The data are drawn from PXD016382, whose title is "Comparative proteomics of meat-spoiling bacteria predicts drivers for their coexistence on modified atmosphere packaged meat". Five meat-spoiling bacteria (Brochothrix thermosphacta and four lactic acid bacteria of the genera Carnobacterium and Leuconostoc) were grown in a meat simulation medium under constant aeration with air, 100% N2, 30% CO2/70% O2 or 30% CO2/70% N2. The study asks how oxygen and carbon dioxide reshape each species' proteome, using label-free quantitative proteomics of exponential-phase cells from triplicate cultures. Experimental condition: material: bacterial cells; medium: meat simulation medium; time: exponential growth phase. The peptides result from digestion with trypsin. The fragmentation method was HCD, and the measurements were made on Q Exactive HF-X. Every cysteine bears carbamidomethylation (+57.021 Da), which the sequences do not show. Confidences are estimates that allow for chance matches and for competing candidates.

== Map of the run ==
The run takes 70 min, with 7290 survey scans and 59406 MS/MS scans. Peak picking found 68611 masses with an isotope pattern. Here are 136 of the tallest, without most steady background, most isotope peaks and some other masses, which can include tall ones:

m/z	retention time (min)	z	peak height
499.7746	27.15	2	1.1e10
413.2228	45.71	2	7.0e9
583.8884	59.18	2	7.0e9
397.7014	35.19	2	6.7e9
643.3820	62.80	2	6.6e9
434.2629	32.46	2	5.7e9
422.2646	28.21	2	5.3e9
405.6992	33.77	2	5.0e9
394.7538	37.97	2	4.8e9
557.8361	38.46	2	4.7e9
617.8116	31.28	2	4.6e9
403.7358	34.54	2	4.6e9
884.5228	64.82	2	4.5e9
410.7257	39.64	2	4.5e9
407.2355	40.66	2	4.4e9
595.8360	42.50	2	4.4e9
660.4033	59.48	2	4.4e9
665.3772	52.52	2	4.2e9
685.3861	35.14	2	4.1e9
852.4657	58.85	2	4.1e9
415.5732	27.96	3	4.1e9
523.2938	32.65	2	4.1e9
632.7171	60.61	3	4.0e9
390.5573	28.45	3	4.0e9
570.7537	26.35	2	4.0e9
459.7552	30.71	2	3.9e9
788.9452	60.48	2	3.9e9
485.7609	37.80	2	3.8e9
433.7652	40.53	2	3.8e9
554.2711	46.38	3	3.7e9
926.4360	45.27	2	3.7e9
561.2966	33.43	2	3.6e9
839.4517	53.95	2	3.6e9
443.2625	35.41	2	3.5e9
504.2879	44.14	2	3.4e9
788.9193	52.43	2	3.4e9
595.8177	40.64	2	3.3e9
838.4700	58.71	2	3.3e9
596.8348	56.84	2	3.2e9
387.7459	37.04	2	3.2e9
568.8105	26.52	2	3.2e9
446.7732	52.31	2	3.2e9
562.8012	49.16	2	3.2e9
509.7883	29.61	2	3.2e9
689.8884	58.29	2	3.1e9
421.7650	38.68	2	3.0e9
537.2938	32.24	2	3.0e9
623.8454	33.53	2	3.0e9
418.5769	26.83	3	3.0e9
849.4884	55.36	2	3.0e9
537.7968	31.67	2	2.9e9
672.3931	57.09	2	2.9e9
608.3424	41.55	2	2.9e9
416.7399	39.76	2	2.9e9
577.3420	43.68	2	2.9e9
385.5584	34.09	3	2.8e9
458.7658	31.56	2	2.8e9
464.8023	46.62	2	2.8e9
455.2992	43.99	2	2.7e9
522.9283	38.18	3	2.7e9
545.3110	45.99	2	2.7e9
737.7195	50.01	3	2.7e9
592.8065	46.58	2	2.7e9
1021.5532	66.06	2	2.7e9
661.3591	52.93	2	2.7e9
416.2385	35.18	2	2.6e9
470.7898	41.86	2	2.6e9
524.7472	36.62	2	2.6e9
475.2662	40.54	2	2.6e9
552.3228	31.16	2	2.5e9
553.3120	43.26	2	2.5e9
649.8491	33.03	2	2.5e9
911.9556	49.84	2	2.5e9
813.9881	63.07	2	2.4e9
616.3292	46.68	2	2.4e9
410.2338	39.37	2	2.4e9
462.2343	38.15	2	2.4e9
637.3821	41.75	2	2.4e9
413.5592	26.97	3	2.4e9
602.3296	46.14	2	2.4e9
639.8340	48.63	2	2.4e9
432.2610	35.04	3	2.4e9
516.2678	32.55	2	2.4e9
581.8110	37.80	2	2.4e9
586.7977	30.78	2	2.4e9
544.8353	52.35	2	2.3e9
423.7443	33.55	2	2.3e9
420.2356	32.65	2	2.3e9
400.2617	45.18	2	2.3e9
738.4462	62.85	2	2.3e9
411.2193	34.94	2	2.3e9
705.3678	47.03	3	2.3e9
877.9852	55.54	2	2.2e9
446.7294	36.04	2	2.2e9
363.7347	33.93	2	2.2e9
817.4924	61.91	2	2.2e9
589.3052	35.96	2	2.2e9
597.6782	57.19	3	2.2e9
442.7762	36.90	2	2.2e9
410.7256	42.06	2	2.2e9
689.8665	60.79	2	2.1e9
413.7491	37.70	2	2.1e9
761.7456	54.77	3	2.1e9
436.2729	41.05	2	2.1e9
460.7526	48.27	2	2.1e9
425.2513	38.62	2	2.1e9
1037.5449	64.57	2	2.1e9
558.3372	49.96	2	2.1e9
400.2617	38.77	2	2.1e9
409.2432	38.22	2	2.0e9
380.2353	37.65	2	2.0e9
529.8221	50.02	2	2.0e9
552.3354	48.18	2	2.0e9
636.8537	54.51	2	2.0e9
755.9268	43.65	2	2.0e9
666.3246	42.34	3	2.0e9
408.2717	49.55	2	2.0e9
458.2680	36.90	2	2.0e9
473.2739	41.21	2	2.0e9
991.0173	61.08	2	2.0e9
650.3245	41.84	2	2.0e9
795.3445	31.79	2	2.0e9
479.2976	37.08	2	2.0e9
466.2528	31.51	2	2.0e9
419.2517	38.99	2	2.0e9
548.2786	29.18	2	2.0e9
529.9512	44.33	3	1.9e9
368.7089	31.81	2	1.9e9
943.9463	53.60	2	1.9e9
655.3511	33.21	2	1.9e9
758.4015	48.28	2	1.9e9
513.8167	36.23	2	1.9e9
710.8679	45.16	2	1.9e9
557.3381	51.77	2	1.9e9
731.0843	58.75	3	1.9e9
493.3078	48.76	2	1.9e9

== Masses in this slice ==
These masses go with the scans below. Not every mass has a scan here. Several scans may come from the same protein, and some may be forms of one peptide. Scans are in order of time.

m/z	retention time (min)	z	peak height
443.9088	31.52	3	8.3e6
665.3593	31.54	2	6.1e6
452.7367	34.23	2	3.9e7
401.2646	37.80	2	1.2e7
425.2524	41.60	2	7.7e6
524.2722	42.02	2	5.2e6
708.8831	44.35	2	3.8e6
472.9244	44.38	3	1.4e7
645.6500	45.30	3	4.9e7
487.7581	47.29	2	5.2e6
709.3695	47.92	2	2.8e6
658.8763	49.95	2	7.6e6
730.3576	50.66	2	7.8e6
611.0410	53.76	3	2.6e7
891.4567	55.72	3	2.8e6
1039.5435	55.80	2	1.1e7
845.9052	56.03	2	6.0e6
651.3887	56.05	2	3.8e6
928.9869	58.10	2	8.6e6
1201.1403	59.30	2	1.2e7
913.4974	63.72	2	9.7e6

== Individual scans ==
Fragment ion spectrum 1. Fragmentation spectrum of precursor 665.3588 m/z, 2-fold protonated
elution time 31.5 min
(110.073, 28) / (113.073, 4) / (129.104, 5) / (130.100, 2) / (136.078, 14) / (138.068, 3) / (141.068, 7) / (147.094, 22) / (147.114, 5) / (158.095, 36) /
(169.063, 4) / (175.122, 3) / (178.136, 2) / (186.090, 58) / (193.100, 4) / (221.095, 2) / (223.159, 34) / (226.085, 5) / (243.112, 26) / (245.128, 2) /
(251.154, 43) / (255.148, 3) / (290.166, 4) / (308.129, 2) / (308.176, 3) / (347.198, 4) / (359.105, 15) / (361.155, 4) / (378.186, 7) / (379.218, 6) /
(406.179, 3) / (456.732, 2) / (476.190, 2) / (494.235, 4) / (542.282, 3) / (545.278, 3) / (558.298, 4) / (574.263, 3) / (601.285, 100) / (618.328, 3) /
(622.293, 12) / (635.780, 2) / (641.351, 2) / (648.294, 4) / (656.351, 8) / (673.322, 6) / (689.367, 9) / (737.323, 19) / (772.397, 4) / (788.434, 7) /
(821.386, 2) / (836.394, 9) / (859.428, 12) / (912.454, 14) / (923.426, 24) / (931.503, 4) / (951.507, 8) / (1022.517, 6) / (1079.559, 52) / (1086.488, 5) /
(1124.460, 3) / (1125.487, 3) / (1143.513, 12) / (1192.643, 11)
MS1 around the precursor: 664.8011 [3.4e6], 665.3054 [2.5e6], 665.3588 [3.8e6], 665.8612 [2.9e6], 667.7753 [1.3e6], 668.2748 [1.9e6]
Peak assignments: y1 +R (175.122), y6 (618.328), y7 +A (689.367), y8 +V (788.434), y9 +Y (951.507), y11 +GA (1079.559), y12 +L (1192.643), b2 +HL (251.154), b3 +G (308.176), b4 +A (379.218), b5 +Y (542.282), b6 +V (641.351), y1-NH3 (158.095), y2-NH3 (255.148), b3-H2O (290.166), a2 (223.159), precursor-H2O²⁺ (656.351), imm H (110.073), imm Y (136.078)
Suggested sequence: HLGAYVATTGSPR
Match probability: 99%
From: NADPH:quinone reductase (CNY62_03590, A0A1D2KBN5)
Probable second peptide in the scan: NAGYSVDGAM[Oxidation]AEK (2+), giving y1 (147.114), b2 (186.090), b3 (243.112), y3 (347.198), b4 (406.179), y4 (494.235), y6 (622.293), y7 (737.323), y8 (836.394), y9 (923.426), y10 (1086.488), y11 (1143.513)

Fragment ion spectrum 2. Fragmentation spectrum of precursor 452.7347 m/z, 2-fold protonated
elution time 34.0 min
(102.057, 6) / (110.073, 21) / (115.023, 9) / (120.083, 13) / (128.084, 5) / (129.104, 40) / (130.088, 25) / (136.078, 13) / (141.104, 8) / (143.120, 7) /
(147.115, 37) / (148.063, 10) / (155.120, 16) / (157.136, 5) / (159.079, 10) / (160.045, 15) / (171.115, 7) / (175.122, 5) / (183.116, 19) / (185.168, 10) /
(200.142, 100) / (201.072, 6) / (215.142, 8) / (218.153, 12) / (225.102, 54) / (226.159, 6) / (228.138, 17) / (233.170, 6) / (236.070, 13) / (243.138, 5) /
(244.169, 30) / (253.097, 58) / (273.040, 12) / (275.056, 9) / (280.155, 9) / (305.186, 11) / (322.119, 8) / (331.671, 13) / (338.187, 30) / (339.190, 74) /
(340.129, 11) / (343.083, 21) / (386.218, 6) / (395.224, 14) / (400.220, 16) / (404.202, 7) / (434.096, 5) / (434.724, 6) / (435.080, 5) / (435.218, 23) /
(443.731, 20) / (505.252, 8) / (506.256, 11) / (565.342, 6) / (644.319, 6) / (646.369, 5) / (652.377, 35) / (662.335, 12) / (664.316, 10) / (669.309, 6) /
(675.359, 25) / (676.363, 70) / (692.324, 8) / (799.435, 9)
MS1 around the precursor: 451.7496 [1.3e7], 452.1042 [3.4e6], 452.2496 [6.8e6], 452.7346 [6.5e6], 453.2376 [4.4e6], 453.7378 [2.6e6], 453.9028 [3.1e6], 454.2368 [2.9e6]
Peak assignments: y1 +K (147.115), y2 +A (218.153), y3 +S (305.186), y5 +LF (565.342), y6 +S (652.377), y7²⁺ +H (395.224), b2 +DH (253.097), b3 +S (340.129), y1-H2O (129.104), y1-NH3 (130.088), y2-H2O (200.142), y7-H2O²⁺ (386.218), b3-H2O (322.119), b6-H2O (669.309), a2 (225.102), precursor-H2O²⁺ (443.731), int HSL (338.187), imm H (110.073), imm F (120.083)
Suggested sequence: DHSLFSAK
Match probability: 99%
From: S-ribosylhomocysteine lyase (luxS, A0A1D2LQ15)

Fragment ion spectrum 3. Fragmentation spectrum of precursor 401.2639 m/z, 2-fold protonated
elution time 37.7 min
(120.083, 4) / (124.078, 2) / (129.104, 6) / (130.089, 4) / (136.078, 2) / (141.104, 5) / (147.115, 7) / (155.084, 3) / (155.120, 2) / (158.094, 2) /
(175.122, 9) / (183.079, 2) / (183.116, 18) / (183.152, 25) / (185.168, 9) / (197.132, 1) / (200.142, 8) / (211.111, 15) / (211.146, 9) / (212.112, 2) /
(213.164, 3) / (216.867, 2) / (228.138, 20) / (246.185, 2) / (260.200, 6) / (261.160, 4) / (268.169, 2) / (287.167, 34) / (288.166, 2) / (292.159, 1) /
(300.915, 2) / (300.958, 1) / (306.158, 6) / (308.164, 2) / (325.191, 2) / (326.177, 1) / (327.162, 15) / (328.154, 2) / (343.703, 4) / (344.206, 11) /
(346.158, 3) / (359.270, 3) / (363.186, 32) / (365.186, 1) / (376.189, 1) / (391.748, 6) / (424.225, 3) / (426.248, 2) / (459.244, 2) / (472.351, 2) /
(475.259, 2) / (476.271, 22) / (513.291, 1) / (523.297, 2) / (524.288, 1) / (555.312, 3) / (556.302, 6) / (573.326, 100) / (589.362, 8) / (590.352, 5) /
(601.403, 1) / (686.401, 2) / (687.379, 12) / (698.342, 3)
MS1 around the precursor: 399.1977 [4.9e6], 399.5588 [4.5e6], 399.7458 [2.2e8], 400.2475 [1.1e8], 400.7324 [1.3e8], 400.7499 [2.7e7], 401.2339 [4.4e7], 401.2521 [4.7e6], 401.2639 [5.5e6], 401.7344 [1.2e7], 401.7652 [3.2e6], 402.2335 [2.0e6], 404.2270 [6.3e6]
Peak assignments: y1 +K (147.115), y2 +V (246.185), y4 +TE (476.271), y5 +L (589.362), b2 +VI (213.164), y1-H2O (129.104), y1-NH3 (130.089), y4-NH3 (459.244), a2 (185.168)
Suggested sequence: VILTEVK
Match probability: 80%
From: NADPH:quinone reductase (CNY62_03590, A0A1D2KBN5), if the peptide is right

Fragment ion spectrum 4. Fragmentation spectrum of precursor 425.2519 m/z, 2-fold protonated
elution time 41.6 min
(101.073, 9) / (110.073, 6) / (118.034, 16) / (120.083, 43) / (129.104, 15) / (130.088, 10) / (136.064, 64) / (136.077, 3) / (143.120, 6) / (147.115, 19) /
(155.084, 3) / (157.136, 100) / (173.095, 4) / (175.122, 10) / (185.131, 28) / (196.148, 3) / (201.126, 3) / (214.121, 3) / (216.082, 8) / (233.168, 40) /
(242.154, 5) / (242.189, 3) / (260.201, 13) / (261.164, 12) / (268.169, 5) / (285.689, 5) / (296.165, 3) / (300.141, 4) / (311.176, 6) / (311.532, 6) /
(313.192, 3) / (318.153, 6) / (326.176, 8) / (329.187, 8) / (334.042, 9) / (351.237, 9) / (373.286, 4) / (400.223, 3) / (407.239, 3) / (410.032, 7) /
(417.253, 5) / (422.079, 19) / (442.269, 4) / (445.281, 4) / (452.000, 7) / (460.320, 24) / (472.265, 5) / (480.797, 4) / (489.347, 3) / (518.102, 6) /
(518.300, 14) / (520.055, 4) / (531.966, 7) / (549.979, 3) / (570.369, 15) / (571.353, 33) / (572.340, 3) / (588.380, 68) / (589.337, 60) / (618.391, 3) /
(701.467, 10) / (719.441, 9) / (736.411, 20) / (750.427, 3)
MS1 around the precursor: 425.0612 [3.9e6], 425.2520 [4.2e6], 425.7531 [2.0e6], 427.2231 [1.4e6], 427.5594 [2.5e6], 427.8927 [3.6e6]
Peak assignments: y1 +R (175.122), y3 +IE (417.253), y4 +T (518.300), y5 +A (589.337), y6 +F (736.411), b2 +LF (261.164), y3-NH3 (400.223), a2 (233.168), imm F (120.083)
Suggested sequence: LFATIER
Match probability: 80%
From: YhaN AAA domain-containing protein (CNY62_03330, A0A1D2LVH4), if the peptide is right

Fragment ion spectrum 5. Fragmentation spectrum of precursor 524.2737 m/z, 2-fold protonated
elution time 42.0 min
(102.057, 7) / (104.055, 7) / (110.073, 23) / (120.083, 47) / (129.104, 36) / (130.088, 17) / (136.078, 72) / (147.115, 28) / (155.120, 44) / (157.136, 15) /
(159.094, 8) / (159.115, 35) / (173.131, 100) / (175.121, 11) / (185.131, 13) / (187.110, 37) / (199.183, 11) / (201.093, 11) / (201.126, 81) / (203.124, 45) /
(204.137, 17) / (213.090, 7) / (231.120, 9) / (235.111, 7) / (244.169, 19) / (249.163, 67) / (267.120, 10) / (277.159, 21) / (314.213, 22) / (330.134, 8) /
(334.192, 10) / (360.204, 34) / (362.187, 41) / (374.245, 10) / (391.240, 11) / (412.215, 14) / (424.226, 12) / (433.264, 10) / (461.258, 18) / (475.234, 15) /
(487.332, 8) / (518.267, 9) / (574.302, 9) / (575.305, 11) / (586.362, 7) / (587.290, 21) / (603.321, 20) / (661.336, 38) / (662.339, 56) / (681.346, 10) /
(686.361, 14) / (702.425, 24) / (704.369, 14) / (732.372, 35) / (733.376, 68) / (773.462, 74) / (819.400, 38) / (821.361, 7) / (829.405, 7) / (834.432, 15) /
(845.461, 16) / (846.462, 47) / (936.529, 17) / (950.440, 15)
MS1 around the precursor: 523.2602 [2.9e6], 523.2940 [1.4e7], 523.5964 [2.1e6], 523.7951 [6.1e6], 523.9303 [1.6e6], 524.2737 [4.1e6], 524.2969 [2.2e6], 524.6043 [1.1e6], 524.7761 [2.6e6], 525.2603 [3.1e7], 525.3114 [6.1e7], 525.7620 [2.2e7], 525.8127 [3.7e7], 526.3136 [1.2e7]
Peak assignments: y1 +K (147.115), y2 +G (204.137), y4 +GY (424.226), y5 +Y (587.290), y6 +V (686.361), y7²⁺ +H (412.215), b3 +[Gln->pyro-Glu]-QLH (362.187), b4 +V (461.258), b6 +YG (681.346), y1-H2O (129.104), y1-NH3 (130.088), y2-NH3 (187.110), a3 (334.192), a4 (433.264), imm H (110.073), imm Y (136.078)
Suggested sequence: [Gln->pyro-Glu]-QLHVYGYGK
Match probability: 99%
From: YhaN AAA domain-containing protein (CNY62_03330, A0A1D2LVH4)

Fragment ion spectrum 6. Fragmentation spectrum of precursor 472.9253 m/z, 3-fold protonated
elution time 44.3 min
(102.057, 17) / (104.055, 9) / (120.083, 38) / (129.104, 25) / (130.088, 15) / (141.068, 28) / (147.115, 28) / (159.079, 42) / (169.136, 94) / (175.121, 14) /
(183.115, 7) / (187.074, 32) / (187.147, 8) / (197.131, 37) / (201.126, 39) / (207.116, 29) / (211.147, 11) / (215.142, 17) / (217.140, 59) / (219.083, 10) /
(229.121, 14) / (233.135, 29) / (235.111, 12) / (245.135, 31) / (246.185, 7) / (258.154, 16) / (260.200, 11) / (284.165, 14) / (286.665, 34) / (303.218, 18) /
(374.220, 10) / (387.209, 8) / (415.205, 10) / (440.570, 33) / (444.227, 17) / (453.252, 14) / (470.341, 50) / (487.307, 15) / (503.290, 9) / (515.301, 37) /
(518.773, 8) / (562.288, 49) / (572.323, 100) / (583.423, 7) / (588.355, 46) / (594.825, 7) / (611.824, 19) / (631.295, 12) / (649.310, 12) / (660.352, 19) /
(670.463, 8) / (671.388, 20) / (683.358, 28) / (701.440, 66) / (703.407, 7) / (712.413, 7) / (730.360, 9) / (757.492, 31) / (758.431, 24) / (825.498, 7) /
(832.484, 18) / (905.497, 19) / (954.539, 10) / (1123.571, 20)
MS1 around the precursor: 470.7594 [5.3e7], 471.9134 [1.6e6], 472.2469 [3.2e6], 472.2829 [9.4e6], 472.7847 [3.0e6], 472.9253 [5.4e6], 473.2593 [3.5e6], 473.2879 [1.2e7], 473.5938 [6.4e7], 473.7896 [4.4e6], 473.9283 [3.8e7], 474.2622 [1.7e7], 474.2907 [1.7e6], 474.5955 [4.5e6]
Peak assignments: y1 +K (147.115), y2 +V (246.185), y6 (712.413), y7 +L (825.498), y8 +E (954.539), y10²⁺ +SF (594.825), b2 +VE (229.121), y1-H2O (129.104), y1-NH3 (130.088), a2 (201.126), imm E (102.057), imm F (120.083)
Suggested sequence: VESFELDHTIVK
Match probability: 90%
From: S-ribosylhomocysteine lyase (luxS, A0A1D2LQ15)
Probable second peptide in the scan: IMITIAQR (2+), giving y1 (175.121), b2 (245.135), y3 (374.220), y4 (487.307), y5 (588.355), y6 (701.440), y7 (832.484)

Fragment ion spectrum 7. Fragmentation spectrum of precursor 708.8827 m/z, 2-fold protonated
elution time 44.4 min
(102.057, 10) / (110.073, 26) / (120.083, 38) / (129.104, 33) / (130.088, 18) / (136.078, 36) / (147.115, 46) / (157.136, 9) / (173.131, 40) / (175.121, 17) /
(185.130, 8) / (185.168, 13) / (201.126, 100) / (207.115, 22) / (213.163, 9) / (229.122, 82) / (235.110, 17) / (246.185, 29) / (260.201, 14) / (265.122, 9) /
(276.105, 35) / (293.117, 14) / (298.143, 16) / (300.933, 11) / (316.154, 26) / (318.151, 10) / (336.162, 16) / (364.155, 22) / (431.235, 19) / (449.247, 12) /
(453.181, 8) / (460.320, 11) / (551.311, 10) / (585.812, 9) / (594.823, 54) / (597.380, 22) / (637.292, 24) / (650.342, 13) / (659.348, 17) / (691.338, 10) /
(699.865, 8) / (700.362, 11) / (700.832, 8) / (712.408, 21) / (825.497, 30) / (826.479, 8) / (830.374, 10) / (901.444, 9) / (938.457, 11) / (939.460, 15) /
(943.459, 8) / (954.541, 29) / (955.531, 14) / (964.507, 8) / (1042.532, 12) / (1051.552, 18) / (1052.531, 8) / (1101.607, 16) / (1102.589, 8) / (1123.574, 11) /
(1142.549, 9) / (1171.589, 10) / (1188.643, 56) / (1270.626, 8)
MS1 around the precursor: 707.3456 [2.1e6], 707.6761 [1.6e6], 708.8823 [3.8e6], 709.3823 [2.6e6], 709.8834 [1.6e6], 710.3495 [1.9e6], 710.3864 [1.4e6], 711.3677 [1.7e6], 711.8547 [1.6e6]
Same neutral mass as scan 6, at another charge and at about the same time. The peaks in common include that scan's b2, y1, y2, y6, y7, y8 and y10²⁺.
Peak assignments: y1 +K (147.115), y2 +V (246.185), y4 +TI (460.320), y5 +H (597.380), y6 +D (712.408), y7 +L (825.497), y8 +E (954.541), y9 +F (1101.607), y9²⁺ (551.311), y10 +S (1188.643), y10²⁺ (594.823), y11²⁺ +E (659.348), b2 +VE (229.122), b3 +S (316.154), b10 (1171.589), y1-H2O (129.104), y1-NH3 (130.088), y11-H2O²⁺ (650.342), b3-H2O (298.143), a2 (201.126), precursor-NH3²⁺ (700.362), int IV-CO (185.168), int SF-CO (207.115), int IV (213.163), int SF (235.110), int ESF (364.155), imm E (102.057), imm H (110.073), imm F (120.083)
Suggested sequence: VESFELDHTIVK
Match probability: 99%
From: S-ribosylhomocysteine lyase (luxS, A0A1D2LQ15)

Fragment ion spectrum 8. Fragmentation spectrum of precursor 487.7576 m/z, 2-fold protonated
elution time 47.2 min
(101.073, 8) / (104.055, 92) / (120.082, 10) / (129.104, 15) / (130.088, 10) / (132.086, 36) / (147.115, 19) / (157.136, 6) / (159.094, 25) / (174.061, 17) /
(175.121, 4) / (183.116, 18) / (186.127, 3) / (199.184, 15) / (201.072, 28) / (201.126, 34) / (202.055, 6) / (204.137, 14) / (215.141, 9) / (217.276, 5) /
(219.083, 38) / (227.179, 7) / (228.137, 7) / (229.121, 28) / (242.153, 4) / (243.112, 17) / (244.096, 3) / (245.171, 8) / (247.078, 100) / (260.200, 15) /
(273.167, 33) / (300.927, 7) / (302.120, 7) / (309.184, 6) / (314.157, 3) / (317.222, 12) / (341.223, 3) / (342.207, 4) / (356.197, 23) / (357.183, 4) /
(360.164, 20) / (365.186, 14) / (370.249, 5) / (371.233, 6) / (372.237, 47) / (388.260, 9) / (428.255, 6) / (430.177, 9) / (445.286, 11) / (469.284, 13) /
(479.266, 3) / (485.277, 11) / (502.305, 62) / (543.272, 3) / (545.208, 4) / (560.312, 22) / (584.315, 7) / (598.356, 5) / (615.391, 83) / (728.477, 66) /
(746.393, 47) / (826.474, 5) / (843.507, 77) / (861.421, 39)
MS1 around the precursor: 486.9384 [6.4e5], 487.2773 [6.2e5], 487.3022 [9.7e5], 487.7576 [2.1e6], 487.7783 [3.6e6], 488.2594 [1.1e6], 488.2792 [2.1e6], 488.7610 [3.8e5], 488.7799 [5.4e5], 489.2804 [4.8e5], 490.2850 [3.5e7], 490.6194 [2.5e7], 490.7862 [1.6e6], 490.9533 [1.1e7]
Peak assignments: y1 +K (147.115), y2 +G (204.137), y3 +L (317.222), y4 +Q (445.286), y5 +D (560.312), y6 +W (746.393), y7 +D (861.421), b2 +LD (229.121), y1-H2O (129.104), y1-NH3 (130.088), y2-H2O (186.127), y4-NH3 (428.255), y6-NH3²⁺ (365.186), a2 (201.126), int DQL (357.183), int WDQ (430.177), int DWDQ (545.208), imm Q (101.073), imm W (159.094)
Suggested sequence: LDWDQLGK
Match probability: 99%
From: YhaN AAA domain-containing protein (CNY62_03330, A0A1D2LVH4)
Probable second peptide in the scan: MDIINQLK (2+), giving b2 (247.078), y2 (260.200), b3 (360.164), y3 (388.260), y4 (502.305), y5 (615.391), y6 (728.477), y7 (843.507)

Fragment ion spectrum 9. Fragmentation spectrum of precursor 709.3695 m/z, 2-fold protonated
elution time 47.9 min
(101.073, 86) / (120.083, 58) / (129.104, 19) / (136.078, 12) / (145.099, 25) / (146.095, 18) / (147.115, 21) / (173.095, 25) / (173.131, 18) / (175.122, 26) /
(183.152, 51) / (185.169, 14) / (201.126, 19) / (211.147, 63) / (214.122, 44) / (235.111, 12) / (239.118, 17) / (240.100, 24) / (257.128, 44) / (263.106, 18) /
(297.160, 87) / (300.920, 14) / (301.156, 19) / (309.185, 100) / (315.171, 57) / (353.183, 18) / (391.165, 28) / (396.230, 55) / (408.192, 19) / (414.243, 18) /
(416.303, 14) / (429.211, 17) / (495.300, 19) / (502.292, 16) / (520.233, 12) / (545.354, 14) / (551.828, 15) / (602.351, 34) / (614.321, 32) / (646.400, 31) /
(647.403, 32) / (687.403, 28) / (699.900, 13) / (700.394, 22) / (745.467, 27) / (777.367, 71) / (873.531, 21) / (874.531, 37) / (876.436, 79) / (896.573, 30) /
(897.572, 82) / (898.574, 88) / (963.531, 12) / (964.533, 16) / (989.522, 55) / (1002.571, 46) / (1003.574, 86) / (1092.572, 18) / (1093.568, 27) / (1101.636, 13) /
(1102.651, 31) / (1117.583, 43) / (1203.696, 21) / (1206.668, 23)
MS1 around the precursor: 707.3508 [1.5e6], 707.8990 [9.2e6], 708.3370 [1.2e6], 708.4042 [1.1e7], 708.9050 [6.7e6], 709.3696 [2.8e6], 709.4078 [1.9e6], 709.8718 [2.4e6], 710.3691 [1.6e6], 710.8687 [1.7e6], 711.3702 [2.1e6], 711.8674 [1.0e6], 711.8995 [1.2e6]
Peak assignments: y1 +R (175.122), y6 (777.367), y7 +V (876.436), y8 +L (989.522), y9 +Q (1117.583), b2 +TA (173.095), b3 +Q (301.156), b4 +Q (429.211), y10-H2O²⁺ (614.321), a2 (145.099), imm Q (101.073)
Suggested sequence: TAQQLVNEMVER
Match probability: 99%
From: YhaN AAA domain-containing protein (CNY62_03330, A0A1D2LVH4)

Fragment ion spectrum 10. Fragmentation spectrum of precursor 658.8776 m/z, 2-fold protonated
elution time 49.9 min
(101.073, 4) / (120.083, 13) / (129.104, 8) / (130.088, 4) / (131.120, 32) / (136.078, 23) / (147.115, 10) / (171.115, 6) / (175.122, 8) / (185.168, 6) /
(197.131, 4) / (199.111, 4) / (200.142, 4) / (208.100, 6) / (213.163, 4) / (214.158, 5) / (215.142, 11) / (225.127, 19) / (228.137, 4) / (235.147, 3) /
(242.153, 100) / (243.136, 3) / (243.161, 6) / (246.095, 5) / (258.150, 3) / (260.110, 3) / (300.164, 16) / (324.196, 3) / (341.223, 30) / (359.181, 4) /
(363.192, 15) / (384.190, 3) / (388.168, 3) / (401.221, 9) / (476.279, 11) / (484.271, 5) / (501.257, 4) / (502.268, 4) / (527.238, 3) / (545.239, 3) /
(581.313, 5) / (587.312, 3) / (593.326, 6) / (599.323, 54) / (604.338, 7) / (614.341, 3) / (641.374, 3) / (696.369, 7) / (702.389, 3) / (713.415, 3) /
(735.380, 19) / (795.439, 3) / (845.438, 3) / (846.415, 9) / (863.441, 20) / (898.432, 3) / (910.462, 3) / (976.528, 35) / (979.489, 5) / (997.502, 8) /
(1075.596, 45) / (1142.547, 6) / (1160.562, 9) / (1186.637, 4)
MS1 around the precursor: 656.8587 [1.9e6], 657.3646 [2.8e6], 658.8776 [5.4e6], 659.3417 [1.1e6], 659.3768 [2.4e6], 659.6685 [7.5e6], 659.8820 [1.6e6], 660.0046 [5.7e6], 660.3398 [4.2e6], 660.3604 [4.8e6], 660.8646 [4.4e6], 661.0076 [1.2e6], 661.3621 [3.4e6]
Peak assignments: y1 +K (147.115), y3 +SE (363.192), y4 +I (476.279), y5 +Q (604.338), y6 +M (735.380), y7 +Q (863.441), y8 +L (976.528), y9 +V (1075.596), b2 +LQ (242.153), b3 +V (341.223), b6 +LQM (713.415), y1-H2O (129.104), y1-NH3 (130.088), y2-H2O (258.150), y5-NH3 (587.312), y7-H2O (845.438), y7-NH3 (846.415), y10-NH3 (1186.637), y10-H2O²⁺ (593.326), b2-NH3 (225.127), b3-NH3 (324.196), a2 (214.158), int VL-CO (185.168), int QV-CO (200.142), int VL (213.163), int QV (228.137), int QM (260.110), int QMQ (388.168), int LQMQ (501.257), imm Q (101.073)
Suggested sequence: LQVLQMQISEK
Match probability: 99%
From: YhaN AAA domain-containing protein (CNY62_03330, A0A1D2LVH4)

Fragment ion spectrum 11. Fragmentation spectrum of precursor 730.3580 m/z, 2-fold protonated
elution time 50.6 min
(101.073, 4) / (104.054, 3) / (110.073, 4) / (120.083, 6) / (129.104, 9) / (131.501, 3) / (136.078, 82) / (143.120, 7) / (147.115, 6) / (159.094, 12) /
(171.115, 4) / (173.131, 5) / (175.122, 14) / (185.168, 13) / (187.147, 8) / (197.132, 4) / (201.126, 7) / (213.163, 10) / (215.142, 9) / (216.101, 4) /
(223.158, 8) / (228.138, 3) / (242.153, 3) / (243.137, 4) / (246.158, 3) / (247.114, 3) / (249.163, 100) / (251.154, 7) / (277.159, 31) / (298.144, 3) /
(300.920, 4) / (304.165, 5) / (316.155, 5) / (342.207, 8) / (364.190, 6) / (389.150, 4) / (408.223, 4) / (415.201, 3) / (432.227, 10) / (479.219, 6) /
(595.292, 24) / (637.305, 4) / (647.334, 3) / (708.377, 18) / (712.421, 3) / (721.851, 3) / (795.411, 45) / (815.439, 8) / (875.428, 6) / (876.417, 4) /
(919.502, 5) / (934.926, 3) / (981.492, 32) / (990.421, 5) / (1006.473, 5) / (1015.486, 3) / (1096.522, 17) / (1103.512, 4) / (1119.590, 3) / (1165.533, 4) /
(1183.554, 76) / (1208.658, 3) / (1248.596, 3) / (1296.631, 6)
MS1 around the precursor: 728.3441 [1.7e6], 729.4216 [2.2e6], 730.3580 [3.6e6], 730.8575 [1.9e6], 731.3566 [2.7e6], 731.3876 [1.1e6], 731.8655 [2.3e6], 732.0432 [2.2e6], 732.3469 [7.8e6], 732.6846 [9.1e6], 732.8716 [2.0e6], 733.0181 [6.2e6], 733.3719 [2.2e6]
Peak assignments: y1 +R (175.122), y2 +E (304.165), y3 +Q (432.227), y4 +Y (595.292), y5 +L (708.377), y6 +S (795.411), y7 +W (981.492), y8 +D (1096.522), y9 +S (1183.554), y10 +L (1296.631), b2 +YL (277.159), b3 +S (364.190), b4 +D (479.219), y3-NH3 (415.201), y9-H2O (1165.533), a2 (249.163), int LS-CO (173.131), int LS (201.126), int LSD-H2O (298.144), int LSD (316.155), int SDW (389.150), imm Q (101.073), imm Y (136.078), imm W (159.094)
Suggested sequence: YLSDWSLYQER
Match probability: 99%
From: YhaN AAA domain-containing protein (CNY62_03330, A0A1D2LVH4)

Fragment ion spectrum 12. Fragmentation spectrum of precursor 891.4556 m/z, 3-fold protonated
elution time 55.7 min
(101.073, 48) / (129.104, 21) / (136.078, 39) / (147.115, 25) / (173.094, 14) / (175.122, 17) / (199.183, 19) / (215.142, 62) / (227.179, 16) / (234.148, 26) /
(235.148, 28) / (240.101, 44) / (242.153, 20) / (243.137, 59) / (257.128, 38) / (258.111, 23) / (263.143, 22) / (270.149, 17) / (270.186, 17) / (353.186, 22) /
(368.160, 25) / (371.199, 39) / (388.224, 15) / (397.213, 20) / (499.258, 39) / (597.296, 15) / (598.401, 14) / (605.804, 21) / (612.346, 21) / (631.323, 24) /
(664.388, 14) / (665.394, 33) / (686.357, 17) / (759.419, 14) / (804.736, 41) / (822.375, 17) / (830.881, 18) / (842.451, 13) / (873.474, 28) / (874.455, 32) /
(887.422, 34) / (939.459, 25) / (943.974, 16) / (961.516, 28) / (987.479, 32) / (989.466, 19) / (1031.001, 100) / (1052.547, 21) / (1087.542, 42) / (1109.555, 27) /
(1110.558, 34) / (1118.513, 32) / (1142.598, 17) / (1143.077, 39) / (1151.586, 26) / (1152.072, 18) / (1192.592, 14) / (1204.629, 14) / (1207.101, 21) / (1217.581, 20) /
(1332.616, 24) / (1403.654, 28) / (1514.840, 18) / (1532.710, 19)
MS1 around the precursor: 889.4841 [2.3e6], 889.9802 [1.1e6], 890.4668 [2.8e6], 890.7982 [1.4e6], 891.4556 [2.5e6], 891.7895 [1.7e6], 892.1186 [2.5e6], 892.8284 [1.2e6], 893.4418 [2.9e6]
Peak assignments: y1 +K (147.115), y2 +S (234.148), y3 +Y (397.213), y5 +SF (631.323), y6 +K (759.419), y8 +DD (989.466), y9 +E (1118.513), y10 +V (1217.581), y11 +D (1332.616), y12 +A (1403.654), y13 +E (1532.710), y14²⁺ +Q (830.881), y15²⁺ +L (887.422), y16²⁺ +L (943.974), y17²⁺ +S (987.479), y18²⁺ +S (1031.001), y19²⁺ +L (1087.542), y20²⁺ +Q (1151.586), b2 +IE (243.137), b3 +Q (371.199), b4 +Q (499.258), b5 +L (612.346), y1-H2O (129.104), y14-NH3²⁺ (822.375), y21-NH3²⁺ (1207.101), b3-H2O (353.186), a2 (215.142), int LL-CO (199.183), int LL (227.179), int EQ-H2O (240.101), int QL (242.153), int QQ (257.128), int EQ (258.111), imm Q (101.073), imm Y (136.078)
Suggested sequence: IEQQLSSLLQEADVEDDKSFYSK
Match probability: 90%
From: YhaN AAA domain-containing protein (CNY62_03330, A0A1D2LVH4)

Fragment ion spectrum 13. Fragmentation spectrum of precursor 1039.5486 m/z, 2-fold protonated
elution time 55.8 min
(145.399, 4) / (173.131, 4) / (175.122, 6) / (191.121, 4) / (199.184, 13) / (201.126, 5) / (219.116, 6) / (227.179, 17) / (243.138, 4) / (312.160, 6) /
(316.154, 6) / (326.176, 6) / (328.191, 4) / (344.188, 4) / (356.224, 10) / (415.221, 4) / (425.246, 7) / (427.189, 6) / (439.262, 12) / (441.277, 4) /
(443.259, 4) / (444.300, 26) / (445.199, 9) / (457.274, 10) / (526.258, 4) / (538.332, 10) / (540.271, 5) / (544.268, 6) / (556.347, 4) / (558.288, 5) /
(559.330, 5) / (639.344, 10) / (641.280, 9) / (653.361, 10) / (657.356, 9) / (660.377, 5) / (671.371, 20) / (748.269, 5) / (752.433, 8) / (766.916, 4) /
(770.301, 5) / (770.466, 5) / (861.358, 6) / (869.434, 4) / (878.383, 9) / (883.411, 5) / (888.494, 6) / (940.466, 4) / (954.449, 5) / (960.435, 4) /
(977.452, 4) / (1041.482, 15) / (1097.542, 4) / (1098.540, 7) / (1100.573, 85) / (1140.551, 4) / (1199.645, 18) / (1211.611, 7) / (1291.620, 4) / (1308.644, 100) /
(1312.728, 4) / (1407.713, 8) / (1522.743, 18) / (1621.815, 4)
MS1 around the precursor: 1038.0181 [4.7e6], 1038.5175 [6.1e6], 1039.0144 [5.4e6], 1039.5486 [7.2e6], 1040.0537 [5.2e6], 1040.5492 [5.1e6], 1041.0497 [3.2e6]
Peak assignments: y5 (641.280), y7 +LE (883.411), y8 +A (954.449), y9 +S (1041.482), y10 +V (1140.551), y12 +PA (1308.644), y13 +V (1407.713), y14 +D (1522.743), y15 +V (1621.815), b2 +II (227.179), b3 +E (356.224), b4 +T (457.274), b5 +V (556.347), b6 +D (671.371), y12-NH3 (1291.620), b4-H2O (439.262), b5-H2O (538.332), b6-H2O (653.361), b7-H2O (752.433), a2 (199.184), int TV-CO (173.131), int TV (201.126), int IE (243.138), int DVP (312.160), int TVD (316.154), int IET-H2O (326.176), int IET (344.188), int IETV (443.259), int ETVD (445.199)
Suggested sequence: IIETVDVPAVSALECGNYK
Match probability: 90%
From: S-ribosylhomocysteine lyase (luxS, A0A1D2LQ15)

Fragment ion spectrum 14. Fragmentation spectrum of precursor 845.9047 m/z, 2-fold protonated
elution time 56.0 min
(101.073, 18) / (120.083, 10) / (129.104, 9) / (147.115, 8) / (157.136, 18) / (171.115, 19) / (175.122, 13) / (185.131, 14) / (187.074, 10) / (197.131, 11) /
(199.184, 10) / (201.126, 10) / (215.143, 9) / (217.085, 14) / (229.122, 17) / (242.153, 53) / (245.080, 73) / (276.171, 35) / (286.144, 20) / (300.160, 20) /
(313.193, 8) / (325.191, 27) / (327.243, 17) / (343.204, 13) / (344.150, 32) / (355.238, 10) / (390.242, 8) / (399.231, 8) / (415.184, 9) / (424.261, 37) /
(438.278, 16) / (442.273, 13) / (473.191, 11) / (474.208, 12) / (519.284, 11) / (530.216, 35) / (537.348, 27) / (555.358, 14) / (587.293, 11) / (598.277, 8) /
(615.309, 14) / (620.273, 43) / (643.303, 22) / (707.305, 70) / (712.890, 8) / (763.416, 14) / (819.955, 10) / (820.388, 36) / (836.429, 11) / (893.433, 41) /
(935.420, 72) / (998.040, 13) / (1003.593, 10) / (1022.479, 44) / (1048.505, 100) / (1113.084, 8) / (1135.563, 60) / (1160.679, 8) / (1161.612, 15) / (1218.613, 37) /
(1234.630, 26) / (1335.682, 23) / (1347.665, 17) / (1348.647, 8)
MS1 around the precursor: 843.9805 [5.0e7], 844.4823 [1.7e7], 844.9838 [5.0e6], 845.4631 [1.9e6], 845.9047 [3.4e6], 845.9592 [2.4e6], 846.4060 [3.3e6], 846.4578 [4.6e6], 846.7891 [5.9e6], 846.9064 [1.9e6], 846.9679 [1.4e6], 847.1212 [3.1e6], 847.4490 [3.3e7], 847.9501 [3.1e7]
Peak assignments: y1 +R (175.122), y5 (620.273), y6 +S (707.305), y7 +I (820.388), y8 +D (935.420), y9 +I (1048.505), y11 +GI (1218.613), y12 +E (1347.665), b2 +DE (245.080), b3 +V (344.150), b4 +E (473.191), b5 +G (530.216), b6 +I (643.303), a2 (217.085), a6 (615.309), int GI (171.115), int EG (187.074), int IS (201.126), int EV (229.122), int VEG (286.144), int EGI (300.160), int VEGI (399.231)
Suggested sequence: DEVEGIIDISPMGCR
Match probability: 99%
From: S-ribosylhomocysteine lyase (luxS, A0A1D2LQ15)

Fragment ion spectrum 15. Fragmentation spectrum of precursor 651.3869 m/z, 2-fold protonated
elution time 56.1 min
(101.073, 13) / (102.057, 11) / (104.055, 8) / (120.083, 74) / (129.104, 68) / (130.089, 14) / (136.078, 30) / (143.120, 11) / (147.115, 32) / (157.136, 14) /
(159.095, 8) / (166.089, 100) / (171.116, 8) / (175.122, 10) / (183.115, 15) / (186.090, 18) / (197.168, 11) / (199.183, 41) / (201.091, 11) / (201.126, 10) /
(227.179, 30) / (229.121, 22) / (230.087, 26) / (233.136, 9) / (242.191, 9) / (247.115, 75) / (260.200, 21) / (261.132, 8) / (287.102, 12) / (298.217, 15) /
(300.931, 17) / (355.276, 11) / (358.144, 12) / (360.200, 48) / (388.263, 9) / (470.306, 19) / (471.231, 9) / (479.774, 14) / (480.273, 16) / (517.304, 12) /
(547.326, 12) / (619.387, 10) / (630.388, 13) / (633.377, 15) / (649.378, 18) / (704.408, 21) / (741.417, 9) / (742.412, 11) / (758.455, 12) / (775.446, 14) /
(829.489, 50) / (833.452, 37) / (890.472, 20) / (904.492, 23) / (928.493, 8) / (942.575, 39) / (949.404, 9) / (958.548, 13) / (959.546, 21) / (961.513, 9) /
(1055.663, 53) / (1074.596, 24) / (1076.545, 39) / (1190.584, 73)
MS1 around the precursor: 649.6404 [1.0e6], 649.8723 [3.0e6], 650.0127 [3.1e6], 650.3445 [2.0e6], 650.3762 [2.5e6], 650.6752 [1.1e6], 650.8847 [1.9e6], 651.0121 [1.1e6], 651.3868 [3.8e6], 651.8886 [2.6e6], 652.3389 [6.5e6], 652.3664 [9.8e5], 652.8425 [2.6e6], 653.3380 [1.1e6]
Peak assignments: y1 +K (147.115), y2 +I (260.200), y3 +Q (388.263), y4 +E (517.304), y5 +L (630.388), y6 +Q (758.455), y7 +A (829.489), y8 +L (942.575), y9 +L (1055.663), b2 +VM[Oxidation] (247.115), b3 +L (360.200), y1-H2O (129.104), y1-NH3 (130.089), y2-H2O (242.191), y6-NH3 (741.417), b2-CH4SO (183.115), precursor-CH4SO²⁺ (619.387), int LLA (298.217), imm Q (101.073), imm E (102.057), imm M (104.055)
Suggested sequence: VM[Oxidation]LLAQLEQIK
Match probability: 99%
From: YhaN AAA domain-containing protein (CNY62_03330, A0A1D2LVH4)

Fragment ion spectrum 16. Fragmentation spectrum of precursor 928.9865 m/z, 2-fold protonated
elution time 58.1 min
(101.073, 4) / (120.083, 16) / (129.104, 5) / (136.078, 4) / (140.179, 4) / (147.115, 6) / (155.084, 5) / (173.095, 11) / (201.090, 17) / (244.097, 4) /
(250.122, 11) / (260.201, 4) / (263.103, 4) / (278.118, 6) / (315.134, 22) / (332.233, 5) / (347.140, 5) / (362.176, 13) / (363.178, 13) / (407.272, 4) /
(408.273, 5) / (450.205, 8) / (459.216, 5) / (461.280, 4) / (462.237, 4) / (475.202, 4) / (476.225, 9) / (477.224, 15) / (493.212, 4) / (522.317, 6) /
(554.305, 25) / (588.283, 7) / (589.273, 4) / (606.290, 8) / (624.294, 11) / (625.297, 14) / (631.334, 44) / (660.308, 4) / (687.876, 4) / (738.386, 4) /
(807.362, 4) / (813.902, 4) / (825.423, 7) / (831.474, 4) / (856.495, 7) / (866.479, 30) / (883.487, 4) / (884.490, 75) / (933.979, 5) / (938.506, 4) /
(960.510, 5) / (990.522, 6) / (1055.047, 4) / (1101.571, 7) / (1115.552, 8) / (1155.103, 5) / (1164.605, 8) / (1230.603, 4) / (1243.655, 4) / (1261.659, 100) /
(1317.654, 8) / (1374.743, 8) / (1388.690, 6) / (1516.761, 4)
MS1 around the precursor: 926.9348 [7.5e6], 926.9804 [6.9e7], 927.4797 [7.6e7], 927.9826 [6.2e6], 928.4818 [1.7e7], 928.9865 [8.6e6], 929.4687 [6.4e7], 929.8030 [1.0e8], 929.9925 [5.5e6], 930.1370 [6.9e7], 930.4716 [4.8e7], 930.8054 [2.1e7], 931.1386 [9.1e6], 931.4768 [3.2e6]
Peak assignments: y4 (462.237), y6 +YL (738.386), y7 +S (825.423), y8 +L (938.506), y9 +Y (1101.571), y10 +E (1230.603), y11 +S (1317.654), y12 +A (1388.690), y13 +Q (1516.761), y14-H2O²⁺ (813.902), b5-H2O (522.317), imm Q (101.073), imm Y (136.078)
Suggested sequence: VLQQASEYLSYLTEGR
Match probability: 90%
From: YhaN AAA domain-containing protein (CNY62_03330, A0A1D2LVH4)

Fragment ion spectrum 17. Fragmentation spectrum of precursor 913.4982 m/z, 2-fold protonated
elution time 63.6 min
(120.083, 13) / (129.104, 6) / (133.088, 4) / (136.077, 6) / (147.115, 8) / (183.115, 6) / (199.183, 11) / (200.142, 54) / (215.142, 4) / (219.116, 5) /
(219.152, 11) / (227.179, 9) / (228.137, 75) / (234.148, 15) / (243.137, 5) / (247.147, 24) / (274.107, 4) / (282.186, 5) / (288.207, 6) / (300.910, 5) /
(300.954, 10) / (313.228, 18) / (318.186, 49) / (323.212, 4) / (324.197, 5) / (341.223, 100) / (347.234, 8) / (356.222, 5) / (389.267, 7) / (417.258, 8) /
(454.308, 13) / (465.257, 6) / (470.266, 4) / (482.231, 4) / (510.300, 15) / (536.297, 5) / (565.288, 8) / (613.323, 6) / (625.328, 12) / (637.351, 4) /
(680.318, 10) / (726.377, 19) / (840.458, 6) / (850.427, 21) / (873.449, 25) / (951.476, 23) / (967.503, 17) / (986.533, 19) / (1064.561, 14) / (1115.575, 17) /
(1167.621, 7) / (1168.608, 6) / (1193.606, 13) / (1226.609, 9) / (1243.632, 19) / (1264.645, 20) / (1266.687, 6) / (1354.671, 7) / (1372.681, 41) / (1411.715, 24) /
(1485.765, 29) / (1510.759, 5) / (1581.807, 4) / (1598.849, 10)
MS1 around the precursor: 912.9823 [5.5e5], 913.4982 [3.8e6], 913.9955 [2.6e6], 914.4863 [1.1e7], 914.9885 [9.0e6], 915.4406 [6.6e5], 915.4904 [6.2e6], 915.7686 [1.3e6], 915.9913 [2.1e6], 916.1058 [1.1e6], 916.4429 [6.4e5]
Peak assignments: y1 +K (147.115), y2 +S (234.148), y3 +L (347.234), y4 +Y (510.300), y5 +D (625.328), y6 +T (726.377), y7 +F (873.449), y8 +L (986.533), y9 +E (1115.575), y10 +Q (1243.632), y11 +E (1372.681), y12 +I (1485.765), y13 +L (1598.849), b2 +NL (228.137), b3 +L (341.223), b4 +I (454.308), b7 +EQE (840.458), y1-H2O (129.104), y10-NH3 (1226.609), y10-H2O²⁺ (613.323), y11-H2O (1354.671), b3-H2O (323.212), b3-NH3 (324.197), a2 (200.142), a3 (313.228), int LL-CO (199.183), int IE-CO (215.142), int LL (227.179), int IE (243.137), int LIE (356.222), imm F (120.083), imm Y (136.077)
Suggested sequence: NLLIEQELFTDYLSK
Match probability: 99%
From: YhaN AAA domain-containing protein (CNY62_03330, A0A1D2LVH4)

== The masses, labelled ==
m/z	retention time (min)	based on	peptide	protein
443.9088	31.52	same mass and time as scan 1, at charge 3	HLGAYVATTGSPR	NADPH:quinone reductase (A0A1D2KBN5)
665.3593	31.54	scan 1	HLGAYVATTGSPR	NADPH:quinone reductase (A0A1D2KBN5)
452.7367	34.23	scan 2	DHSLFSAK	luxS
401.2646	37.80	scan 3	VILTEVK (uncertain)	NADPH:quinone reductase (A0A1D2KBN5), if the peptide is right
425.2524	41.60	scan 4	LFATIER (uncertain)	YhaN AAA domain-containing protein (A0A1D2LVH4), if the peptide is right
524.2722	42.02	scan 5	[Gln->pyro-Glu]-QLHVYGYGK	YhaN AAA domain-containing protein (A0A1D2LVH4)
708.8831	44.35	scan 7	VESFELDHTIVK	luxS
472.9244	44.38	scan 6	VESFELDHTIVK	luxS
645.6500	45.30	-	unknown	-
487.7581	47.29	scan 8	LDWDQLGK	YhaN AAA domain-containing protein (A0A1D2LVH4)
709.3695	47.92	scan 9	TAQQLVNEMVER	YhaN AAA domain-containing protein (A0A1D2LVH4)
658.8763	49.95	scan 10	LQVLQMQISEK	YhaN AAA domain-containing protein (A0A1D2LVH4)
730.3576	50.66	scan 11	YLSDWSLYQER	YhaN AAA domain-containing protein (A0A1D2LVH4)
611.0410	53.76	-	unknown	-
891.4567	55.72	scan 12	IEQQLSSLLQEADVEDDKSFYSK	YhaN AAA domain-containing protein (A0A1D2LVH4)
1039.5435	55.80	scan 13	IIETVDVPAVSALECGNYK	luxS
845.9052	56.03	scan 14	DEVEGIIDISPMGCR	luxS
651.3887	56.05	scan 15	VM[Oxidation]LLAQLEQIK	YhaN AAA domain-containing protein (A0A1D2LVH4)
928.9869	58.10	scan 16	VLQQASEYLSYLTEGR	YhaN AAA domain-containing protein (A0A1D2LVH4)
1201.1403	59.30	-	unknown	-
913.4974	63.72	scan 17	NLLIEQELFTDYLSK	YhaN AAA domain-containing protein (A0A1D2LVH4)

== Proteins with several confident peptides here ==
- Scans 2, 6, 7, 13 and 14: 4 peptides of S-ribosylhomocysteine lyase (luxS, A0A1D2LQ15). These scans cover residues 4-15, 66-80 and 107-133 of its 153 residues.
- Scans 5, 8, 9, 10, 11, 12, 15, 16 and 17: 9 peptides of YhaN AAA domain-containing protein (CNY62_03330, A0A1D2LVH4). These scans cover residues 5-13, 230-244, 311-329, 637-659, 673-683, 695-705, 764-775 and 784-799 of its 909 residues. Scan 4 may belong here too.